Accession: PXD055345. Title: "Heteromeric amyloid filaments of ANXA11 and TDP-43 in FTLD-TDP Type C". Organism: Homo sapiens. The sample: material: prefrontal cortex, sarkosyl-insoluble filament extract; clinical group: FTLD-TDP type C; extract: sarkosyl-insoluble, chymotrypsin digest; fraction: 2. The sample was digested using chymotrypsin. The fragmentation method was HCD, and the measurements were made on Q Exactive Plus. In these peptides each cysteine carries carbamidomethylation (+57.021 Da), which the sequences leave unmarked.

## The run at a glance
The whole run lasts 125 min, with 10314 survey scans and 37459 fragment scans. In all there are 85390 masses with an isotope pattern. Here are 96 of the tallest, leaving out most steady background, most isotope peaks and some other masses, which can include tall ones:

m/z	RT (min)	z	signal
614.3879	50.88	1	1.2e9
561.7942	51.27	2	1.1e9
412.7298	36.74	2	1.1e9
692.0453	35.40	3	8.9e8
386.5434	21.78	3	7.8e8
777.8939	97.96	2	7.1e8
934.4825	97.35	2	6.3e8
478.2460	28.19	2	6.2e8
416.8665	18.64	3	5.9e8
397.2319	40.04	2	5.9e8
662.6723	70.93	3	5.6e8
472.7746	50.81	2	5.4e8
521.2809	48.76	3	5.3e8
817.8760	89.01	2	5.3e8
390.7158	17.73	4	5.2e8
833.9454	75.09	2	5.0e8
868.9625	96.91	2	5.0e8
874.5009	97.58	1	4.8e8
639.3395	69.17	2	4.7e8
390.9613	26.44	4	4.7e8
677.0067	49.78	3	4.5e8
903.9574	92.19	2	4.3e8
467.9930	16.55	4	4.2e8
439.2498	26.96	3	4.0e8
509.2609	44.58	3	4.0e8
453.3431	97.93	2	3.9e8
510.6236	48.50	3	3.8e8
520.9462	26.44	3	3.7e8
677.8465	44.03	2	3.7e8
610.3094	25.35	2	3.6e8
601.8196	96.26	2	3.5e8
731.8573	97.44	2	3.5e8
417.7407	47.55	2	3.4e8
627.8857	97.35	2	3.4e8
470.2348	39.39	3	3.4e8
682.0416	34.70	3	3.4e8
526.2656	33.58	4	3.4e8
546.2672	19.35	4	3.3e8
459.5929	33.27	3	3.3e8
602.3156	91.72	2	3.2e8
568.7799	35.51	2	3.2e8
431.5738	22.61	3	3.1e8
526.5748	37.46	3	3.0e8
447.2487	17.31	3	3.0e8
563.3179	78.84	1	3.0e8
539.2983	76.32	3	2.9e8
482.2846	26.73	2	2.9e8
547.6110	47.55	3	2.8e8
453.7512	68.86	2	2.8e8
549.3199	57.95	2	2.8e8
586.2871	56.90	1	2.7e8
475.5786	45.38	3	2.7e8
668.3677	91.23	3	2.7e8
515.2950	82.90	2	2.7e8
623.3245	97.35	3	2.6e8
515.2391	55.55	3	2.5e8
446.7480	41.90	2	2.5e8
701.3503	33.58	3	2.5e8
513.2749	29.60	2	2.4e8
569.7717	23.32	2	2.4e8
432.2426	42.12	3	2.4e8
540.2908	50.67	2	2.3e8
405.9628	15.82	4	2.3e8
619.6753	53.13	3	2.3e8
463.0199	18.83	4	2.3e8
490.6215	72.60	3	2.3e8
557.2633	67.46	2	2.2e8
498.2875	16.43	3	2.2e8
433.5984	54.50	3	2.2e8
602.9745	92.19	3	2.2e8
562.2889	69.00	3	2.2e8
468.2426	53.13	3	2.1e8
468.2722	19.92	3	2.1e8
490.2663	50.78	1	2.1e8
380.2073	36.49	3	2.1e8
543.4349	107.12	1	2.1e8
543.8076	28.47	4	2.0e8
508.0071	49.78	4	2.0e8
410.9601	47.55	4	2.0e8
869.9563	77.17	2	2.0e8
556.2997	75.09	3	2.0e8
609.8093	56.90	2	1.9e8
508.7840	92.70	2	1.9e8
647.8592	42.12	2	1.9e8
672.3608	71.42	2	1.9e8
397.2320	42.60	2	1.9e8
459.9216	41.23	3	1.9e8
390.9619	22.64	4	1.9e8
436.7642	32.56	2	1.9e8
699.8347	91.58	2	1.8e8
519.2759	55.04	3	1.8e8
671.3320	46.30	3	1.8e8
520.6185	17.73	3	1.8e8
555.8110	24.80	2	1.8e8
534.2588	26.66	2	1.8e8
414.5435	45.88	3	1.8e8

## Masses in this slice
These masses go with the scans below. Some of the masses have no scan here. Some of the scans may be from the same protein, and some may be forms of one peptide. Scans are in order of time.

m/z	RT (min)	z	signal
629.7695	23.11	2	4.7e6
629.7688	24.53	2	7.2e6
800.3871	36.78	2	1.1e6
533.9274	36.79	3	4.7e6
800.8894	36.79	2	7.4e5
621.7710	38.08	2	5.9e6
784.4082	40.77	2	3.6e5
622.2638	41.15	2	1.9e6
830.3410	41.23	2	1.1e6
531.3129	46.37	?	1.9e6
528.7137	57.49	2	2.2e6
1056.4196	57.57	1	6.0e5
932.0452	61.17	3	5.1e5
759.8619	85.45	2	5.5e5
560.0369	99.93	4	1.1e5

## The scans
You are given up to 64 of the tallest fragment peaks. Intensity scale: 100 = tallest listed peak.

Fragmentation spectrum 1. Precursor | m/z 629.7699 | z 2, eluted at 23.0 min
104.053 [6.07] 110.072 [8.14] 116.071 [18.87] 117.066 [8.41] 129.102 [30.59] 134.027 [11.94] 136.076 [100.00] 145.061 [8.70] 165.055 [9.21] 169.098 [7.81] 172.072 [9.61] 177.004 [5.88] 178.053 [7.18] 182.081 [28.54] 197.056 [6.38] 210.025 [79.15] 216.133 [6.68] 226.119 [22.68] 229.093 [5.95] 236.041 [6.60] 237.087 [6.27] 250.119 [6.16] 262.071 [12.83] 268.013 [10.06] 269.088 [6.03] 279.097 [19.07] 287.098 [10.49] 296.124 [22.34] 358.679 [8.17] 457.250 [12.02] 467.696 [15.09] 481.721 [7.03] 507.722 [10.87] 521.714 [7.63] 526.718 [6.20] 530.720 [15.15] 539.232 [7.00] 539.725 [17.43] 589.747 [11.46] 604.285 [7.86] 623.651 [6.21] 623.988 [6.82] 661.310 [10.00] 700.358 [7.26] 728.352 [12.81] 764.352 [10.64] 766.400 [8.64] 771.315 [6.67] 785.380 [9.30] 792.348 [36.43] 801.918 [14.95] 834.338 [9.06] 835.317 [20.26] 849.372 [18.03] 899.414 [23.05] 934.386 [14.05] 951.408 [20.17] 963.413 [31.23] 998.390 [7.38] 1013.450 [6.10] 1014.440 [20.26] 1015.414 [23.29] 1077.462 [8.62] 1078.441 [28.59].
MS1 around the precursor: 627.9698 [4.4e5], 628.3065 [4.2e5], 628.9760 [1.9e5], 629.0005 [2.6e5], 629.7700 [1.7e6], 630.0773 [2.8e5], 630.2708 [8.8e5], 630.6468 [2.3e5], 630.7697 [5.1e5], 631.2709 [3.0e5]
Fragment assignments:
- immonium M, 104.053
- a(2), 117.066
- immonium Y, 136.076
- b(2), 145.061
- int GN, 172.072
- y(1), 182.081
- a(3), 216.133
- b(3)-H2O, 226.119
- int NN, 229.093
- y(2)-NH3, 279.097
- y(2), 296.124
- b(5), 457.250
- b(11)-NH3++, 530.720
- b(11)++, 539.232
- b(6), 604.285
- b(7), 661.310
- b(8)-CH4SO, 728.352
- a(8), 764.352
- b(8), 792.348
- b(9), 849.372
- b(10)-CH4SO, 899.414
- y(9)-CH4SO, 951.408
- b(10), 963.413
- y(9)-NH3, 998.390
- y(9), 1015.414
- b(11), 1077.462
Call: GSVGRM[+15.9949]GMGNNY
How sure: confident, 98%
Protein: Heterogeneous nuclear ribonucleoprotein H3 (HNRNPH3, P31942)

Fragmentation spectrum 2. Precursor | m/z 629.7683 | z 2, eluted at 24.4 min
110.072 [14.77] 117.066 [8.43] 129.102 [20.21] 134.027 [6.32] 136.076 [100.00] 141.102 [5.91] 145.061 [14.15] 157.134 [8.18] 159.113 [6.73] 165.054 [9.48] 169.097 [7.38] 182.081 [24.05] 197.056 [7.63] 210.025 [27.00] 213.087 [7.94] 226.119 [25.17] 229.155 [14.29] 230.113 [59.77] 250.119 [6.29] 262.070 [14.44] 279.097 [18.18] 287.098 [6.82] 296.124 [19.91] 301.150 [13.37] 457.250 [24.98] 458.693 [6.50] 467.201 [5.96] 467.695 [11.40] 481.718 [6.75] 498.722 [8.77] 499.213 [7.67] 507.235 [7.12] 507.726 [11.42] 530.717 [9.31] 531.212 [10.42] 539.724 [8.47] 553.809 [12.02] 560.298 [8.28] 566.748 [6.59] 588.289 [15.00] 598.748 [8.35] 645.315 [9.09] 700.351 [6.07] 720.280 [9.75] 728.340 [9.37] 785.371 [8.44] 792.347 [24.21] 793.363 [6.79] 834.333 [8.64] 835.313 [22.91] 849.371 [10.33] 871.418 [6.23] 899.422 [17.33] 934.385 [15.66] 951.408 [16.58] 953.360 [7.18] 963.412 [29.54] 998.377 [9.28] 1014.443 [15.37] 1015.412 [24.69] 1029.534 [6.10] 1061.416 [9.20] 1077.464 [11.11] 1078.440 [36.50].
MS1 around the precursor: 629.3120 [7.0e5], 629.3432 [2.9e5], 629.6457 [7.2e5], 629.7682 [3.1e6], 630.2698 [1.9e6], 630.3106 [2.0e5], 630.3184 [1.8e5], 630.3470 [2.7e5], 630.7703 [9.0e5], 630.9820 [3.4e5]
Same precursor as scan 1. A modification may sit on another residue here, which would move the fragments between the two sites. Shared peaks include that scan's b(5), b(8), b(9), b(10), b(11), y(1), y(2) and y(9).
Fragment assignments:
- a(2), 117.066
- immonium Y, 136.076
- b(2), 145.061
- y(1), 182.081
- b(3)-H2O, 226.119
- y(2)-NH3, 279.097
- y(2), 296.124
- b(4), 301.150
- b(5), 457.250
- b(11)-NH3++, 530.717
- a(6), 560.298
- b(6), 588.289
- b(7), 645.315
- b(9)-CH4SO, 785.371
- b(8), 792.347
- b(9), 849.371
- y(9)-CH4SO, 951.408
- b(10), 963.412
- y(9)-NH3, 998.377
- y(9), 1015.412
- b(11), 1077.464
Call: GSVGRMGM[+15.9949]GNNY
How sure: confident, 98%
Protein: Heterogeneous nuclear ribonucleoprotein H3 (HNRNPH3, P31942)

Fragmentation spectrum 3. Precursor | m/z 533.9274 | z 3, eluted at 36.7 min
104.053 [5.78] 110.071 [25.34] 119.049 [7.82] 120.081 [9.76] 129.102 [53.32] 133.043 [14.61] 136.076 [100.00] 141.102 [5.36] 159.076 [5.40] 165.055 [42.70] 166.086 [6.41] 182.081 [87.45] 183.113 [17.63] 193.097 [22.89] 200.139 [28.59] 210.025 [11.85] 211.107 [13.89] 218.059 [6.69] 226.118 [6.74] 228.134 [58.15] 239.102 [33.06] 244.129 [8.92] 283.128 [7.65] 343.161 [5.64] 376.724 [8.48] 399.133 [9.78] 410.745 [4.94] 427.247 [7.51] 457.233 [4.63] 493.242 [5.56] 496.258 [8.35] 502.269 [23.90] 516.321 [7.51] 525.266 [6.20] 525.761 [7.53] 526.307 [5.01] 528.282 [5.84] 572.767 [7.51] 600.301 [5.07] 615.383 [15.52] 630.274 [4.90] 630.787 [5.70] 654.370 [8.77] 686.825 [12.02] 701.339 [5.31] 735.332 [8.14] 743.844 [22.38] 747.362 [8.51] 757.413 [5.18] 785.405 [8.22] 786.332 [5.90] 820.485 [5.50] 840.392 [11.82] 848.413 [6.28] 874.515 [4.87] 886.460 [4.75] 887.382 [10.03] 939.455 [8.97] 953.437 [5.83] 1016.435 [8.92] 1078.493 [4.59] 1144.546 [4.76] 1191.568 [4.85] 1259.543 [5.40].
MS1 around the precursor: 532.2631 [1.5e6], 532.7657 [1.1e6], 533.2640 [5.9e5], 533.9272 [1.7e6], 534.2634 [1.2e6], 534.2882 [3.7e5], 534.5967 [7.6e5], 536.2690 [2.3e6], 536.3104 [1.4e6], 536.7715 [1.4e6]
Fragment assignments:
- immonium C(cam), 133.043
- immonium Y, 136.076
- int TG, 159.076
- y(1), 182.081
- a(2), 200.139
- b(2)-NH3, 211.107
- int CG, 218.059
- b(2), 228.134
- y(2), 239.102
- int DK, 244.129
- int NLD, 343.161
- y(3), 399.133
- y(10)++, 572.767
- y(11)++, 630.274
- y(12)++, 686.825
- b(13)-NH3++, 701.339
- y(13)-NH3++, 735.332
- y(13)++, 743.844
- y(8), 887.382
- y(9), 1016.435
- y(11), 1259.543
Call: INLDKETKTGTCGY
How sure: confident, 99%
Protein: NADH dehydrogenase [ubiquinone] iron-sulfur protein 6, mitochondrial (NDUFS6, O75380)

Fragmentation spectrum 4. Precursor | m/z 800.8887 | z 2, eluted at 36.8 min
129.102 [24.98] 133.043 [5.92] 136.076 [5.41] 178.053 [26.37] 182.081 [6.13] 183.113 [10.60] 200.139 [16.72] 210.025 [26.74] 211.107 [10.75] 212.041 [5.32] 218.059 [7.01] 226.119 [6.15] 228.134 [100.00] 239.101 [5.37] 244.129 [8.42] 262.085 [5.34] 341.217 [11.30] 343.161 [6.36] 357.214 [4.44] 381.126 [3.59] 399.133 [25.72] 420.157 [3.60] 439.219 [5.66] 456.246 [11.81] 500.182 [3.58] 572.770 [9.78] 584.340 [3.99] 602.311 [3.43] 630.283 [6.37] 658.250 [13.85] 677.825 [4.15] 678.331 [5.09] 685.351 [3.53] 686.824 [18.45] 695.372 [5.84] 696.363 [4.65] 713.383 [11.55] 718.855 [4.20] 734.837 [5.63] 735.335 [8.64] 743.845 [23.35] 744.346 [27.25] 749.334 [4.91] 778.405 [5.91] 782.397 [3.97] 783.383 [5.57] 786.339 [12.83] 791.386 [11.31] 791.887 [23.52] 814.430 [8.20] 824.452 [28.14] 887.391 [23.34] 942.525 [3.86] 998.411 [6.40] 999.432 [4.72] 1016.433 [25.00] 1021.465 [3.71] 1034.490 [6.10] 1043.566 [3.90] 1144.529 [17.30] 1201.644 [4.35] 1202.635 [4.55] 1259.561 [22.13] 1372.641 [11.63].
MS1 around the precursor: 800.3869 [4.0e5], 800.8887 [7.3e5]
Fragment assignments:
- immonium C(cam), 133.043
- immonium Y, 136.076
- y(1), 182.081
- a(2), 200.139
- b(2)-NH3, 211.107
- int CG, 218.059
- b(2), 228.134
- y(2), 239.101
- int DK, 244.129
- int TC, 262.085
- b(3), 341.217
- int NLD, 343.161
- int LDK, 357.214
- y(3)-H2O, 381.126
- y(3), 399.133
- int TGTC, 420.157
- b(4)-NH3, 439.219
- b(4), 456.246
- y(4), 500.182
- y(10)++, 572.770
- b(5), 584.340
- y(11)++, 630.283
- y(6), 658.250
- y(12)-H2O++, 677.825
- y(12)-H2O++ iso1, 678.331
- y(12)++, 686.824
- b(6)-H2O, 695.372
- b(6)-NH3, 696.363
- b(6), 713.383
- y(13)-H2O++, 734.837
- y(13)-NH3++, 735.335
- y(13)++, 743.845
- y(13)++ iso1, 744.346
- y(7), 786.339
- precursor-H2O++, 791.386
- precursor-H2O++ iso1, 791.887
- b(7), 814.430
- y(8), 887.391
- b(8), 942.525
- y(9), 1016.433
- b(9), 1043.566
- y(10), 1144.529
- b(11), 1201.644
- y(11), 1259.561
- y(12), 1372.641
Call: INLDKETKTGTCGY isolated at M+1
How sure: confident, 99%
Protein: NADH dehydrogenase [ubiquinone] iron-sulfur protein 6, mitochondrial (NDUFS6, O75380)

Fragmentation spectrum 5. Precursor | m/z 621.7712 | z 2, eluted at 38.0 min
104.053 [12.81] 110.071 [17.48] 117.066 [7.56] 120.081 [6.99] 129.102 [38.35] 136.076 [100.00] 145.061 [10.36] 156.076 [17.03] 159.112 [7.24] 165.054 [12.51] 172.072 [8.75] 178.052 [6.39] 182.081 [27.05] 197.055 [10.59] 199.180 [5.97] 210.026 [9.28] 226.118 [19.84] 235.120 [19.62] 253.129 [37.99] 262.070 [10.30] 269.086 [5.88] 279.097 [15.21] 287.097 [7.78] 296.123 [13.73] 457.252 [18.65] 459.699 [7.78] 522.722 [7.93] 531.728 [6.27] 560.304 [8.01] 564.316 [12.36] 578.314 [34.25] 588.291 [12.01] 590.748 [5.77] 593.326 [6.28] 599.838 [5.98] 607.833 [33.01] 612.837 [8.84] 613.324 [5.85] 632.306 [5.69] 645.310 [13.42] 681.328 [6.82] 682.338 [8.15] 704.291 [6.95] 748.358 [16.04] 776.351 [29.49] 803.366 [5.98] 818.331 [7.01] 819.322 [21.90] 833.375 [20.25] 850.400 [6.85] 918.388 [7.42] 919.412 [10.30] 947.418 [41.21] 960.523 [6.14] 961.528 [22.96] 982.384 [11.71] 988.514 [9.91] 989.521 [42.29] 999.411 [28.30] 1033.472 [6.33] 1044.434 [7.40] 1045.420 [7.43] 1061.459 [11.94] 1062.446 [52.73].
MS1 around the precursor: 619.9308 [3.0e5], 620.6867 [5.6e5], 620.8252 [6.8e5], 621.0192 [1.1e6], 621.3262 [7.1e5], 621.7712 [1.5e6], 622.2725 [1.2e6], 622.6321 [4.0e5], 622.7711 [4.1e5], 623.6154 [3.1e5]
Compared with scan 2, the neutral mass is about 15.99 Da lighter. The peaks in common include that scan's b(2), b(5), b(6), b(7), y(1) and y(2). Moved by the same mass: scan 2's b(8) to 776.351, b(9) to 833.375, b(10) to 947.418, b(11) to 1061.459, y(9) to 999.411.
Fragment assignments:
- immonium M, 104.053
- a(2), 117.066
- immonium Y, 136.076
- b(2), 145.061
- int GN, 172.072
- y(1), 182.081
- b(3)-H2O, 226.118
- y(2)-NH3, 279.097
- y(2), 296.123
- b(5), 457.252
- b(11)-NH3++, 522.722
- b(6), 588.291
- b(7), 645.310
- a(8), 748.358
- b(8), 776.351
- b(9), 833.375
- b(10), 947.418
- y(9)-NH3, 982.384
- y(9), 999.411
- b(11)-NH3, 1044.434
- b(11), 1061.459
Call: GSVGRMGMGNNY
How sure: confident, 99%
Protein: Heterogeneous nuclear ribonucleoprotein H3 (HNRNPH3, P31942)

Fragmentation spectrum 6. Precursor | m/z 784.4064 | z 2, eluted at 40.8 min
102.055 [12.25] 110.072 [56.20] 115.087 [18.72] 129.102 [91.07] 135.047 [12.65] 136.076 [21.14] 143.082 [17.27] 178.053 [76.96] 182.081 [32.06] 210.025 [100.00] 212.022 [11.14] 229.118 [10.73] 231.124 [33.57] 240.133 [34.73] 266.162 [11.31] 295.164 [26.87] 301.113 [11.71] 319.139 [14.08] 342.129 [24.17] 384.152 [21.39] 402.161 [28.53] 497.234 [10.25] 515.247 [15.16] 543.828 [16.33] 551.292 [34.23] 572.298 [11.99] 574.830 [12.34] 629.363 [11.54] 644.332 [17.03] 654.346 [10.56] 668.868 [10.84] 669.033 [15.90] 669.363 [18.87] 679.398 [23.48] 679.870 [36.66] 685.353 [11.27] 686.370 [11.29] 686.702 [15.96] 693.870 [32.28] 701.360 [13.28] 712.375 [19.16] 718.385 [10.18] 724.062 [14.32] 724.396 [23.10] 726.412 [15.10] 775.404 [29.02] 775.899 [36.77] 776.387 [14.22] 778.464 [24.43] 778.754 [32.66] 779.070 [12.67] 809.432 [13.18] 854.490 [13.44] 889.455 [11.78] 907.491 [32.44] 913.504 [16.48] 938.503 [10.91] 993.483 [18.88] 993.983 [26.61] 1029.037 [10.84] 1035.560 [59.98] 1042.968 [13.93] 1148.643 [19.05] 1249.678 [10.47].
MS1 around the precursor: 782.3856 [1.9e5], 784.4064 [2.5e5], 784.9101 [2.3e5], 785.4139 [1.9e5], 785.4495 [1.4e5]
Fragment assignments:
- immonium E, 102.055
- immonium Y, 136.076
- y(1), 182.081
- b(4)-H2O, 301.113
- b(5)-H2O, 402.161
- b(6)-H2O, 515.247
- y(4), 551.292
- y(9)++, 574.830
- b(12)++, 644.332
- y(11)++, 668.868
- y(5), 679.398
- b(13)-NH3++, 685.353
- b(13)++, 693.870
- y(12)++, 712.375
- precursor-H2O++, 775.404
- precursor-NH3++, 775.899
- y(6), 778.464
- y(7), 907.491
- y(8), 1035.560
- y(9), 1148.643
- y(10), 1249.678
Call: SGSSTIQEVKRNVY
How sure: confident, 99%
Protein: FAS-associated factor 1 (FAF1, Q9UNN5)

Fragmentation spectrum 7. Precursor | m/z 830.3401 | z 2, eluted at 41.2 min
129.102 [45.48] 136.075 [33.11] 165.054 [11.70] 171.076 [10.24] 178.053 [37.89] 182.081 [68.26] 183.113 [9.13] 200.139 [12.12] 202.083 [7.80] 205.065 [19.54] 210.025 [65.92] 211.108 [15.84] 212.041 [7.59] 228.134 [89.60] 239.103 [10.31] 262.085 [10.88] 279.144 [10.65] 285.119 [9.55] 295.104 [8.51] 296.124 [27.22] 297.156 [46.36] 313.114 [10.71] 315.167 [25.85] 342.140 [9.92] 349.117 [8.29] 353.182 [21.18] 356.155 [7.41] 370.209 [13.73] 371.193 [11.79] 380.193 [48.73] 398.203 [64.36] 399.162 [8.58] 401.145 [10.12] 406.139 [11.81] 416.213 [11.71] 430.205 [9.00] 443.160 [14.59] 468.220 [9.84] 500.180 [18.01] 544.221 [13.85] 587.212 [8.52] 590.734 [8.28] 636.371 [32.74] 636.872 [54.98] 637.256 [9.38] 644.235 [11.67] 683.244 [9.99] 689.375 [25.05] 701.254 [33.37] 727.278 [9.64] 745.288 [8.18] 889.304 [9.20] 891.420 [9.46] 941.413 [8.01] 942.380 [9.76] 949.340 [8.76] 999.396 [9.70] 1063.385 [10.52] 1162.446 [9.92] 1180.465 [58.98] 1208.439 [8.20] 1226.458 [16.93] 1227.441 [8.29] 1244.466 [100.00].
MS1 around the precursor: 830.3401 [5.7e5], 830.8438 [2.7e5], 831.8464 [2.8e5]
Fragment assignments:
- immonium Y, 136.075
- y(1), 182.081
- a(2), 200.139
- int NS, 202.083
- int GM[+15.9949], 205.065
- b(2)-NH3, 211.108
- b(2), 228.134
- y(2), 239.103
- int GM[+15.9949]G, 262.085
- y(3), 296.124
- b(3)-H2O, 297.156
- b(3), 315.167
- int GSGM[+15.9949], 349.117
- int PGGGS, 356.155
- b(4)-H2O, 398.203
- b(4), 416.213
- y(4), 443.160
- y(5), 500.180
- y(6), 587.212
- y(8)-CH4SO, 637.256
- y(7), 644.235
- y(8)-H2O, 683.244
- y(8), 701.254
- b(11)-H2O, 941.413
- y(15)-CH4SO, 1180.465
- y(15)-H2O, 1226.458
- y(15), 1244.466
Call: LNSTPGGGSGMGGSGM[+15.9949]GGY
How sure: confident, 99%
Protein: Heterogeneous nuclear ribonucleoprotein H3 (HNRNPH3, P31942)

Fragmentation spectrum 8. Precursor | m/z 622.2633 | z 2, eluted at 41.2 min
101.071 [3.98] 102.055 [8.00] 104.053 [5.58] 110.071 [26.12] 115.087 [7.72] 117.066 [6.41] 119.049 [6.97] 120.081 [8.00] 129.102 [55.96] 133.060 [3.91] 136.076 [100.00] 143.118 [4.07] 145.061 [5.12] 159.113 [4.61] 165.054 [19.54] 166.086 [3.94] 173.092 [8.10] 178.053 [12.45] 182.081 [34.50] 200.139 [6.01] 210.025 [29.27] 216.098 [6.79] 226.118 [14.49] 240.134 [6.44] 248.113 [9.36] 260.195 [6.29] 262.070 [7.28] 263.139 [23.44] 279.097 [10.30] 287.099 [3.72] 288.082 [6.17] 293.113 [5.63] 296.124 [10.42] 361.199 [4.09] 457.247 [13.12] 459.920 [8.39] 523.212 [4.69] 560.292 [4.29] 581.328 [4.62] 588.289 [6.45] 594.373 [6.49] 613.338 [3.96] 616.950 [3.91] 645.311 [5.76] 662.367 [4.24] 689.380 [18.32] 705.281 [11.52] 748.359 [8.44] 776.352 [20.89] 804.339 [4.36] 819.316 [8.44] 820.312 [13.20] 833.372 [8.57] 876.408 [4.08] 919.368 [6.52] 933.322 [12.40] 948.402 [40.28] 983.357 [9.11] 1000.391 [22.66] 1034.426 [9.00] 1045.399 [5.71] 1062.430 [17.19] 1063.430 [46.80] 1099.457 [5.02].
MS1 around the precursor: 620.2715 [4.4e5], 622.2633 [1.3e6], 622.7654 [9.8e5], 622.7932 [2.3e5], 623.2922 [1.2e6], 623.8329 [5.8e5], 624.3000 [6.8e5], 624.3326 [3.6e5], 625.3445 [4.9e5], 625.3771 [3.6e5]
Against scan 5, the neutral mass is about 0.98 Da heavier. Shared peaks include that scan's b(2), b(5), b(6), b(7), b(8), b(9), y(1) and y(2). Shifted by that mass: scan 5's b(10) to 948.402, b(11) to 1062.430, y(9) to 1000.391.
Fragment assignments:
- immonium M, 104.053
- a(2), 117.066
- immonium Y, 136.076
- b(2), 145.061
- y(1), 182.081
- b(3)-H2O, 226.118
- y(2)-NH3, 279.097
- int GN[+0.9840]N, 287.099
- y(2), 296.124
- b(5), 457.247
- b(11)-NH3++, 523.212
- a(6), 560.292
- b(6), 588.289
- b(7), 645.311
- a(8), 748.359
- b(8), 776.352
- b(9), 833.372
- b(10), 948.402
- y(9)-NH3, 983.357
- y(9), 1000.391
- b(11)-NH3, 1045.399
- b(11), 1062.430
- y(10), 1099.457
Call: GSVGRMGMGN[+0.9840]NY
How sure: confident, 99%
Protein: Heterogeneous nuclear ribonucleoprotein H3 (HNRNPH3, P31942)

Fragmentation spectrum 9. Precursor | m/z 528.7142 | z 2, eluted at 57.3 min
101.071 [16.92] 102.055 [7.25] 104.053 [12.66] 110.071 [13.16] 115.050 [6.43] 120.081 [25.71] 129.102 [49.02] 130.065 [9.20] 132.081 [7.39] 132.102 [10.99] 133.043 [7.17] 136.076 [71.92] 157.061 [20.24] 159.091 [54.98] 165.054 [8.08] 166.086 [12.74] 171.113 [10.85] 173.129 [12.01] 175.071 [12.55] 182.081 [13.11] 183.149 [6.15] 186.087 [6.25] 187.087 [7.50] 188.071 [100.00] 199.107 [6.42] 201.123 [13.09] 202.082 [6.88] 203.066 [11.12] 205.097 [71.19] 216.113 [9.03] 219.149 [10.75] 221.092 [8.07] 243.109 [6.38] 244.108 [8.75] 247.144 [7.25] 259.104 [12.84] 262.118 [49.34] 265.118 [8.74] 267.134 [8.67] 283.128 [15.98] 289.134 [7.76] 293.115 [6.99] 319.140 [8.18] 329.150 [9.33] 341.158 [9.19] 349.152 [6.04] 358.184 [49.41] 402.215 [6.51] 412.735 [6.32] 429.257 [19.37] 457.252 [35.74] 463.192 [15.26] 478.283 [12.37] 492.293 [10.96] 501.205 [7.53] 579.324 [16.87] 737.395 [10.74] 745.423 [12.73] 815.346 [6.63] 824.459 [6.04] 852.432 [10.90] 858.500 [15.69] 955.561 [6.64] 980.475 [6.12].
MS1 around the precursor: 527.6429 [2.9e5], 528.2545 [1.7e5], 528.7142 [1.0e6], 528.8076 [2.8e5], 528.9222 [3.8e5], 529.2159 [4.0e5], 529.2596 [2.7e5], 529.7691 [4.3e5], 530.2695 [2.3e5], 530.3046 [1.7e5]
Fragment assignments:
- immonium Q, 101.071
- immonium M, 104.053
- immonium Y, 136.076
- immonium W, 159.091
- y(1)-H2O, 187.087
- int SGG, 202.082
- y(1), 205.097
- b(2), 221.092
- int GQG, 243.109
- y(2)-H2O, 244.108
- int SGGG, 259.104
- y(2), 262.118
- y(3), 319.140
- b(3), 349.152
- b(5), 463.192
Call: YGQGGMSGGGW
How sure: confident, 99%
Protein: Heterogeneous nuclear ribonucleoprotein H3 (HNRNPH3, P31942)
Likely co-fragmented peptide: TPLERVQTL/2 at m/z 528.81, with y(1) 132.102, b(2) 199.107, y(6) 745.423, b(7) 824.459, y(7) 858.500, y(8) 955.561

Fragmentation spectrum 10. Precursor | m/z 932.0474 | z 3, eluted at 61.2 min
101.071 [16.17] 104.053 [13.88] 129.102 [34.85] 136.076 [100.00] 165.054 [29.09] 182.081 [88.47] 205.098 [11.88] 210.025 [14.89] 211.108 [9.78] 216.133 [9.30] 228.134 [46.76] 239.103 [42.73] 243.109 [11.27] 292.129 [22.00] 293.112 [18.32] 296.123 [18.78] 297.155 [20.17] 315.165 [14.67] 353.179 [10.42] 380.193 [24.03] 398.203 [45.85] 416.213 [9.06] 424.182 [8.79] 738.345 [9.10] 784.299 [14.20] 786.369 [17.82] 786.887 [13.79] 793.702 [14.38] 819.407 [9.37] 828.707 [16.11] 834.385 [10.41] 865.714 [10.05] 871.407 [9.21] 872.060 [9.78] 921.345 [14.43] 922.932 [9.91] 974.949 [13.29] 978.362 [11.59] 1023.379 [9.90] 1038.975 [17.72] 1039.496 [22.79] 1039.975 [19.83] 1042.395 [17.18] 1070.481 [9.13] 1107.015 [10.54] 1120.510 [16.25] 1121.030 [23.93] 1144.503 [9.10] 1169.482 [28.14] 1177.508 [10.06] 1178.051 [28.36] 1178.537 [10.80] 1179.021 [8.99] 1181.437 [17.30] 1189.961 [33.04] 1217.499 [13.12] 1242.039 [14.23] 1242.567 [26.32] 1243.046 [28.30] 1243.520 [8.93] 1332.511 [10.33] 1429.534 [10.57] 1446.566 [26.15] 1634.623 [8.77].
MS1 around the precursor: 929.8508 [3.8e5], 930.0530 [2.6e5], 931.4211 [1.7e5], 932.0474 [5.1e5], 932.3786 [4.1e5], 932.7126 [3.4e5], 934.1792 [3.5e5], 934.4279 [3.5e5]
Compared with scan 7, the neutral mass is about 1134.45 Da heavier. Recurring here: scan 7's b(2), b(3), b(4), y(1), y(2) and y(3). Shifted by that mass: scan 7's y(5) to 1634.623 (y(16) here).
Fragment assignments:
- immonium Q, 101.071
- immonium M, 104.053
- immonium Y, 136.076
- y(1), 182.081
- b(2)-NH3, 211.108
- b(2), 228.134
- y(2), 239.103
- int NQ, 243.109
- y(3), 296.123
- b(3)-H2O, 297.155
- b(3), 315.165
- b(4)-H2O, 398.203
- b(4), 416.213
- y(4), 424.182
- y(7), 784.299
- y(26)-NH3++, 1181.437
- y(26)++, 1189.961
- y(14)-NH3, 1429.534
- y(14), 1446.566
- y(16), 1634.623
Call: LNSTPGGGSGMGGSGMGGYGRDGMDNQGGY
How sure: probable, 90%
Protein: Heterogeneous nuclear ribonucleoprotein H3 (HNRNPH3, P31942)

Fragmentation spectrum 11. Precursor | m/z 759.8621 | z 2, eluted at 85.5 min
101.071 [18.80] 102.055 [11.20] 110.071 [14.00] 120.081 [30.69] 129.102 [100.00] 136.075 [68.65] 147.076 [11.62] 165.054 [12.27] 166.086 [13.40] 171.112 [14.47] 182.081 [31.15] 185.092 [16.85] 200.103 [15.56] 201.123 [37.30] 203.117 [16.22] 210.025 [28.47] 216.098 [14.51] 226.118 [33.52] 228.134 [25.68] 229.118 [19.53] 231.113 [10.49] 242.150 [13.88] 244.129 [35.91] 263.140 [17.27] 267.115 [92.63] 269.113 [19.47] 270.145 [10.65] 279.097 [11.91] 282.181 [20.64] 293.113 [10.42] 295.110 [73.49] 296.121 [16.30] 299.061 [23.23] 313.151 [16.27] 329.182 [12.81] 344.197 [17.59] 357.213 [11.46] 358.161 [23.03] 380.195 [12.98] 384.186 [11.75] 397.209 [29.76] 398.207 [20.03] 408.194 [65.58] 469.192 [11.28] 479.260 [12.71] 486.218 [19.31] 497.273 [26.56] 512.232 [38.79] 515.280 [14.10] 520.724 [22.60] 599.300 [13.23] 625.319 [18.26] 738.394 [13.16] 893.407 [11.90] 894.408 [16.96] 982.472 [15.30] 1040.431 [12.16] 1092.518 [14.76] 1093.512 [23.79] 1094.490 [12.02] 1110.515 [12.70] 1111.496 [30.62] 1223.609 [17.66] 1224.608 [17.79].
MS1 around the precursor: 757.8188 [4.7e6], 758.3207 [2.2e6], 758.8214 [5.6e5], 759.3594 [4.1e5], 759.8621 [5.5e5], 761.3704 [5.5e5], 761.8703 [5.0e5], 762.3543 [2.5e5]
Fragment assignments: -
Call: none found

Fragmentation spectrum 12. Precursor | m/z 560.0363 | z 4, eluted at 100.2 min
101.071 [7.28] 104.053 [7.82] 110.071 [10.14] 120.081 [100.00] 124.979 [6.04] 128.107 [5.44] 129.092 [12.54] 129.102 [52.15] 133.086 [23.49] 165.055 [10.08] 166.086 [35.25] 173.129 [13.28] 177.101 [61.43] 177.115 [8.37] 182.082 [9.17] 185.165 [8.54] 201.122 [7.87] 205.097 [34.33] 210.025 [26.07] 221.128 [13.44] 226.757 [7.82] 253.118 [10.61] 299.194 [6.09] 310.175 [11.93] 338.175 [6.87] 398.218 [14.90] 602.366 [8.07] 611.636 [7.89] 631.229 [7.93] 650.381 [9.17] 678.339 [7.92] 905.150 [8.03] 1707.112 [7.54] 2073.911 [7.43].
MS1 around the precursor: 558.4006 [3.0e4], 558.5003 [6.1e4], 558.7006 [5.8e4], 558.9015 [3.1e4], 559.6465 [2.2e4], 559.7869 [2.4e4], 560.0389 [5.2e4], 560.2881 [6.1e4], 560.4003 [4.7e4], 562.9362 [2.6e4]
Fragment assignments: -
Call: unassigned

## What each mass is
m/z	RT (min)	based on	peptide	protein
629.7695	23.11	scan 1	GSVGRM[+15.9949]GMGNNY	HNRNPH3
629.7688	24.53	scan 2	GSVGRMGM[+15.9949]GNNY	HNRNPH3
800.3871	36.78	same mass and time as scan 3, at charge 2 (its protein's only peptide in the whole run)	INLDKETKTGTCGY	NDUFS6 (rests on one peptide)
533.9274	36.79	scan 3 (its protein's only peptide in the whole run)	INLDKETKTGTCGY	NDUFS6 (rests on one peptide)
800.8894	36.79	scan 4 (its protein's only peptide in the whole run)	INLDKETKTGTCGY isolated at M+1	NDUFS6 (rests on one peptide)
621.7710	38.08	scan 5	GSVGRMGMGNNY	HNRNPH3
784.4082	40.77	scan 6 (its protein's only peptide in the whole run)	SGSSTIQEVKRNVY	FAF1 (rests on one peptide)
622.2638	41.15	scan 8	GSVGRMGMGN[+0.9840]NY	HNRNPH3
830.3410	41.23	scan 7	LNSTPGGGSGMGGSGM[+15.9949]GGY	HNRNPH3
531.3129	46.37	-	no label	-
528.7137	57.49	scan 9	YGQGGMSGGGW	HNRNPH3
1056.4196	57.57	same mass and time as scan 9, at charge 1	YGQGGMSGGGW	HNRNPH3
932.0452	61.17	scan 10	LNSTPGGGSGMGGSGMGGYGRDGMDNQGGY	HNRNPH3
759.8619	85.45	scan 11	no label	-
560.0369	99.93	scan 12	no label	-

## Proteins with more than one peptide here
- Scans 1, 2, 5, 7, 8, 9 and 10: 4 peptides of Heterogeneous nuclear ribonucleoprotein H3 (HNRNPH3, P31942). These scans cover residues 267-308 and 332-342 of its 346 residues.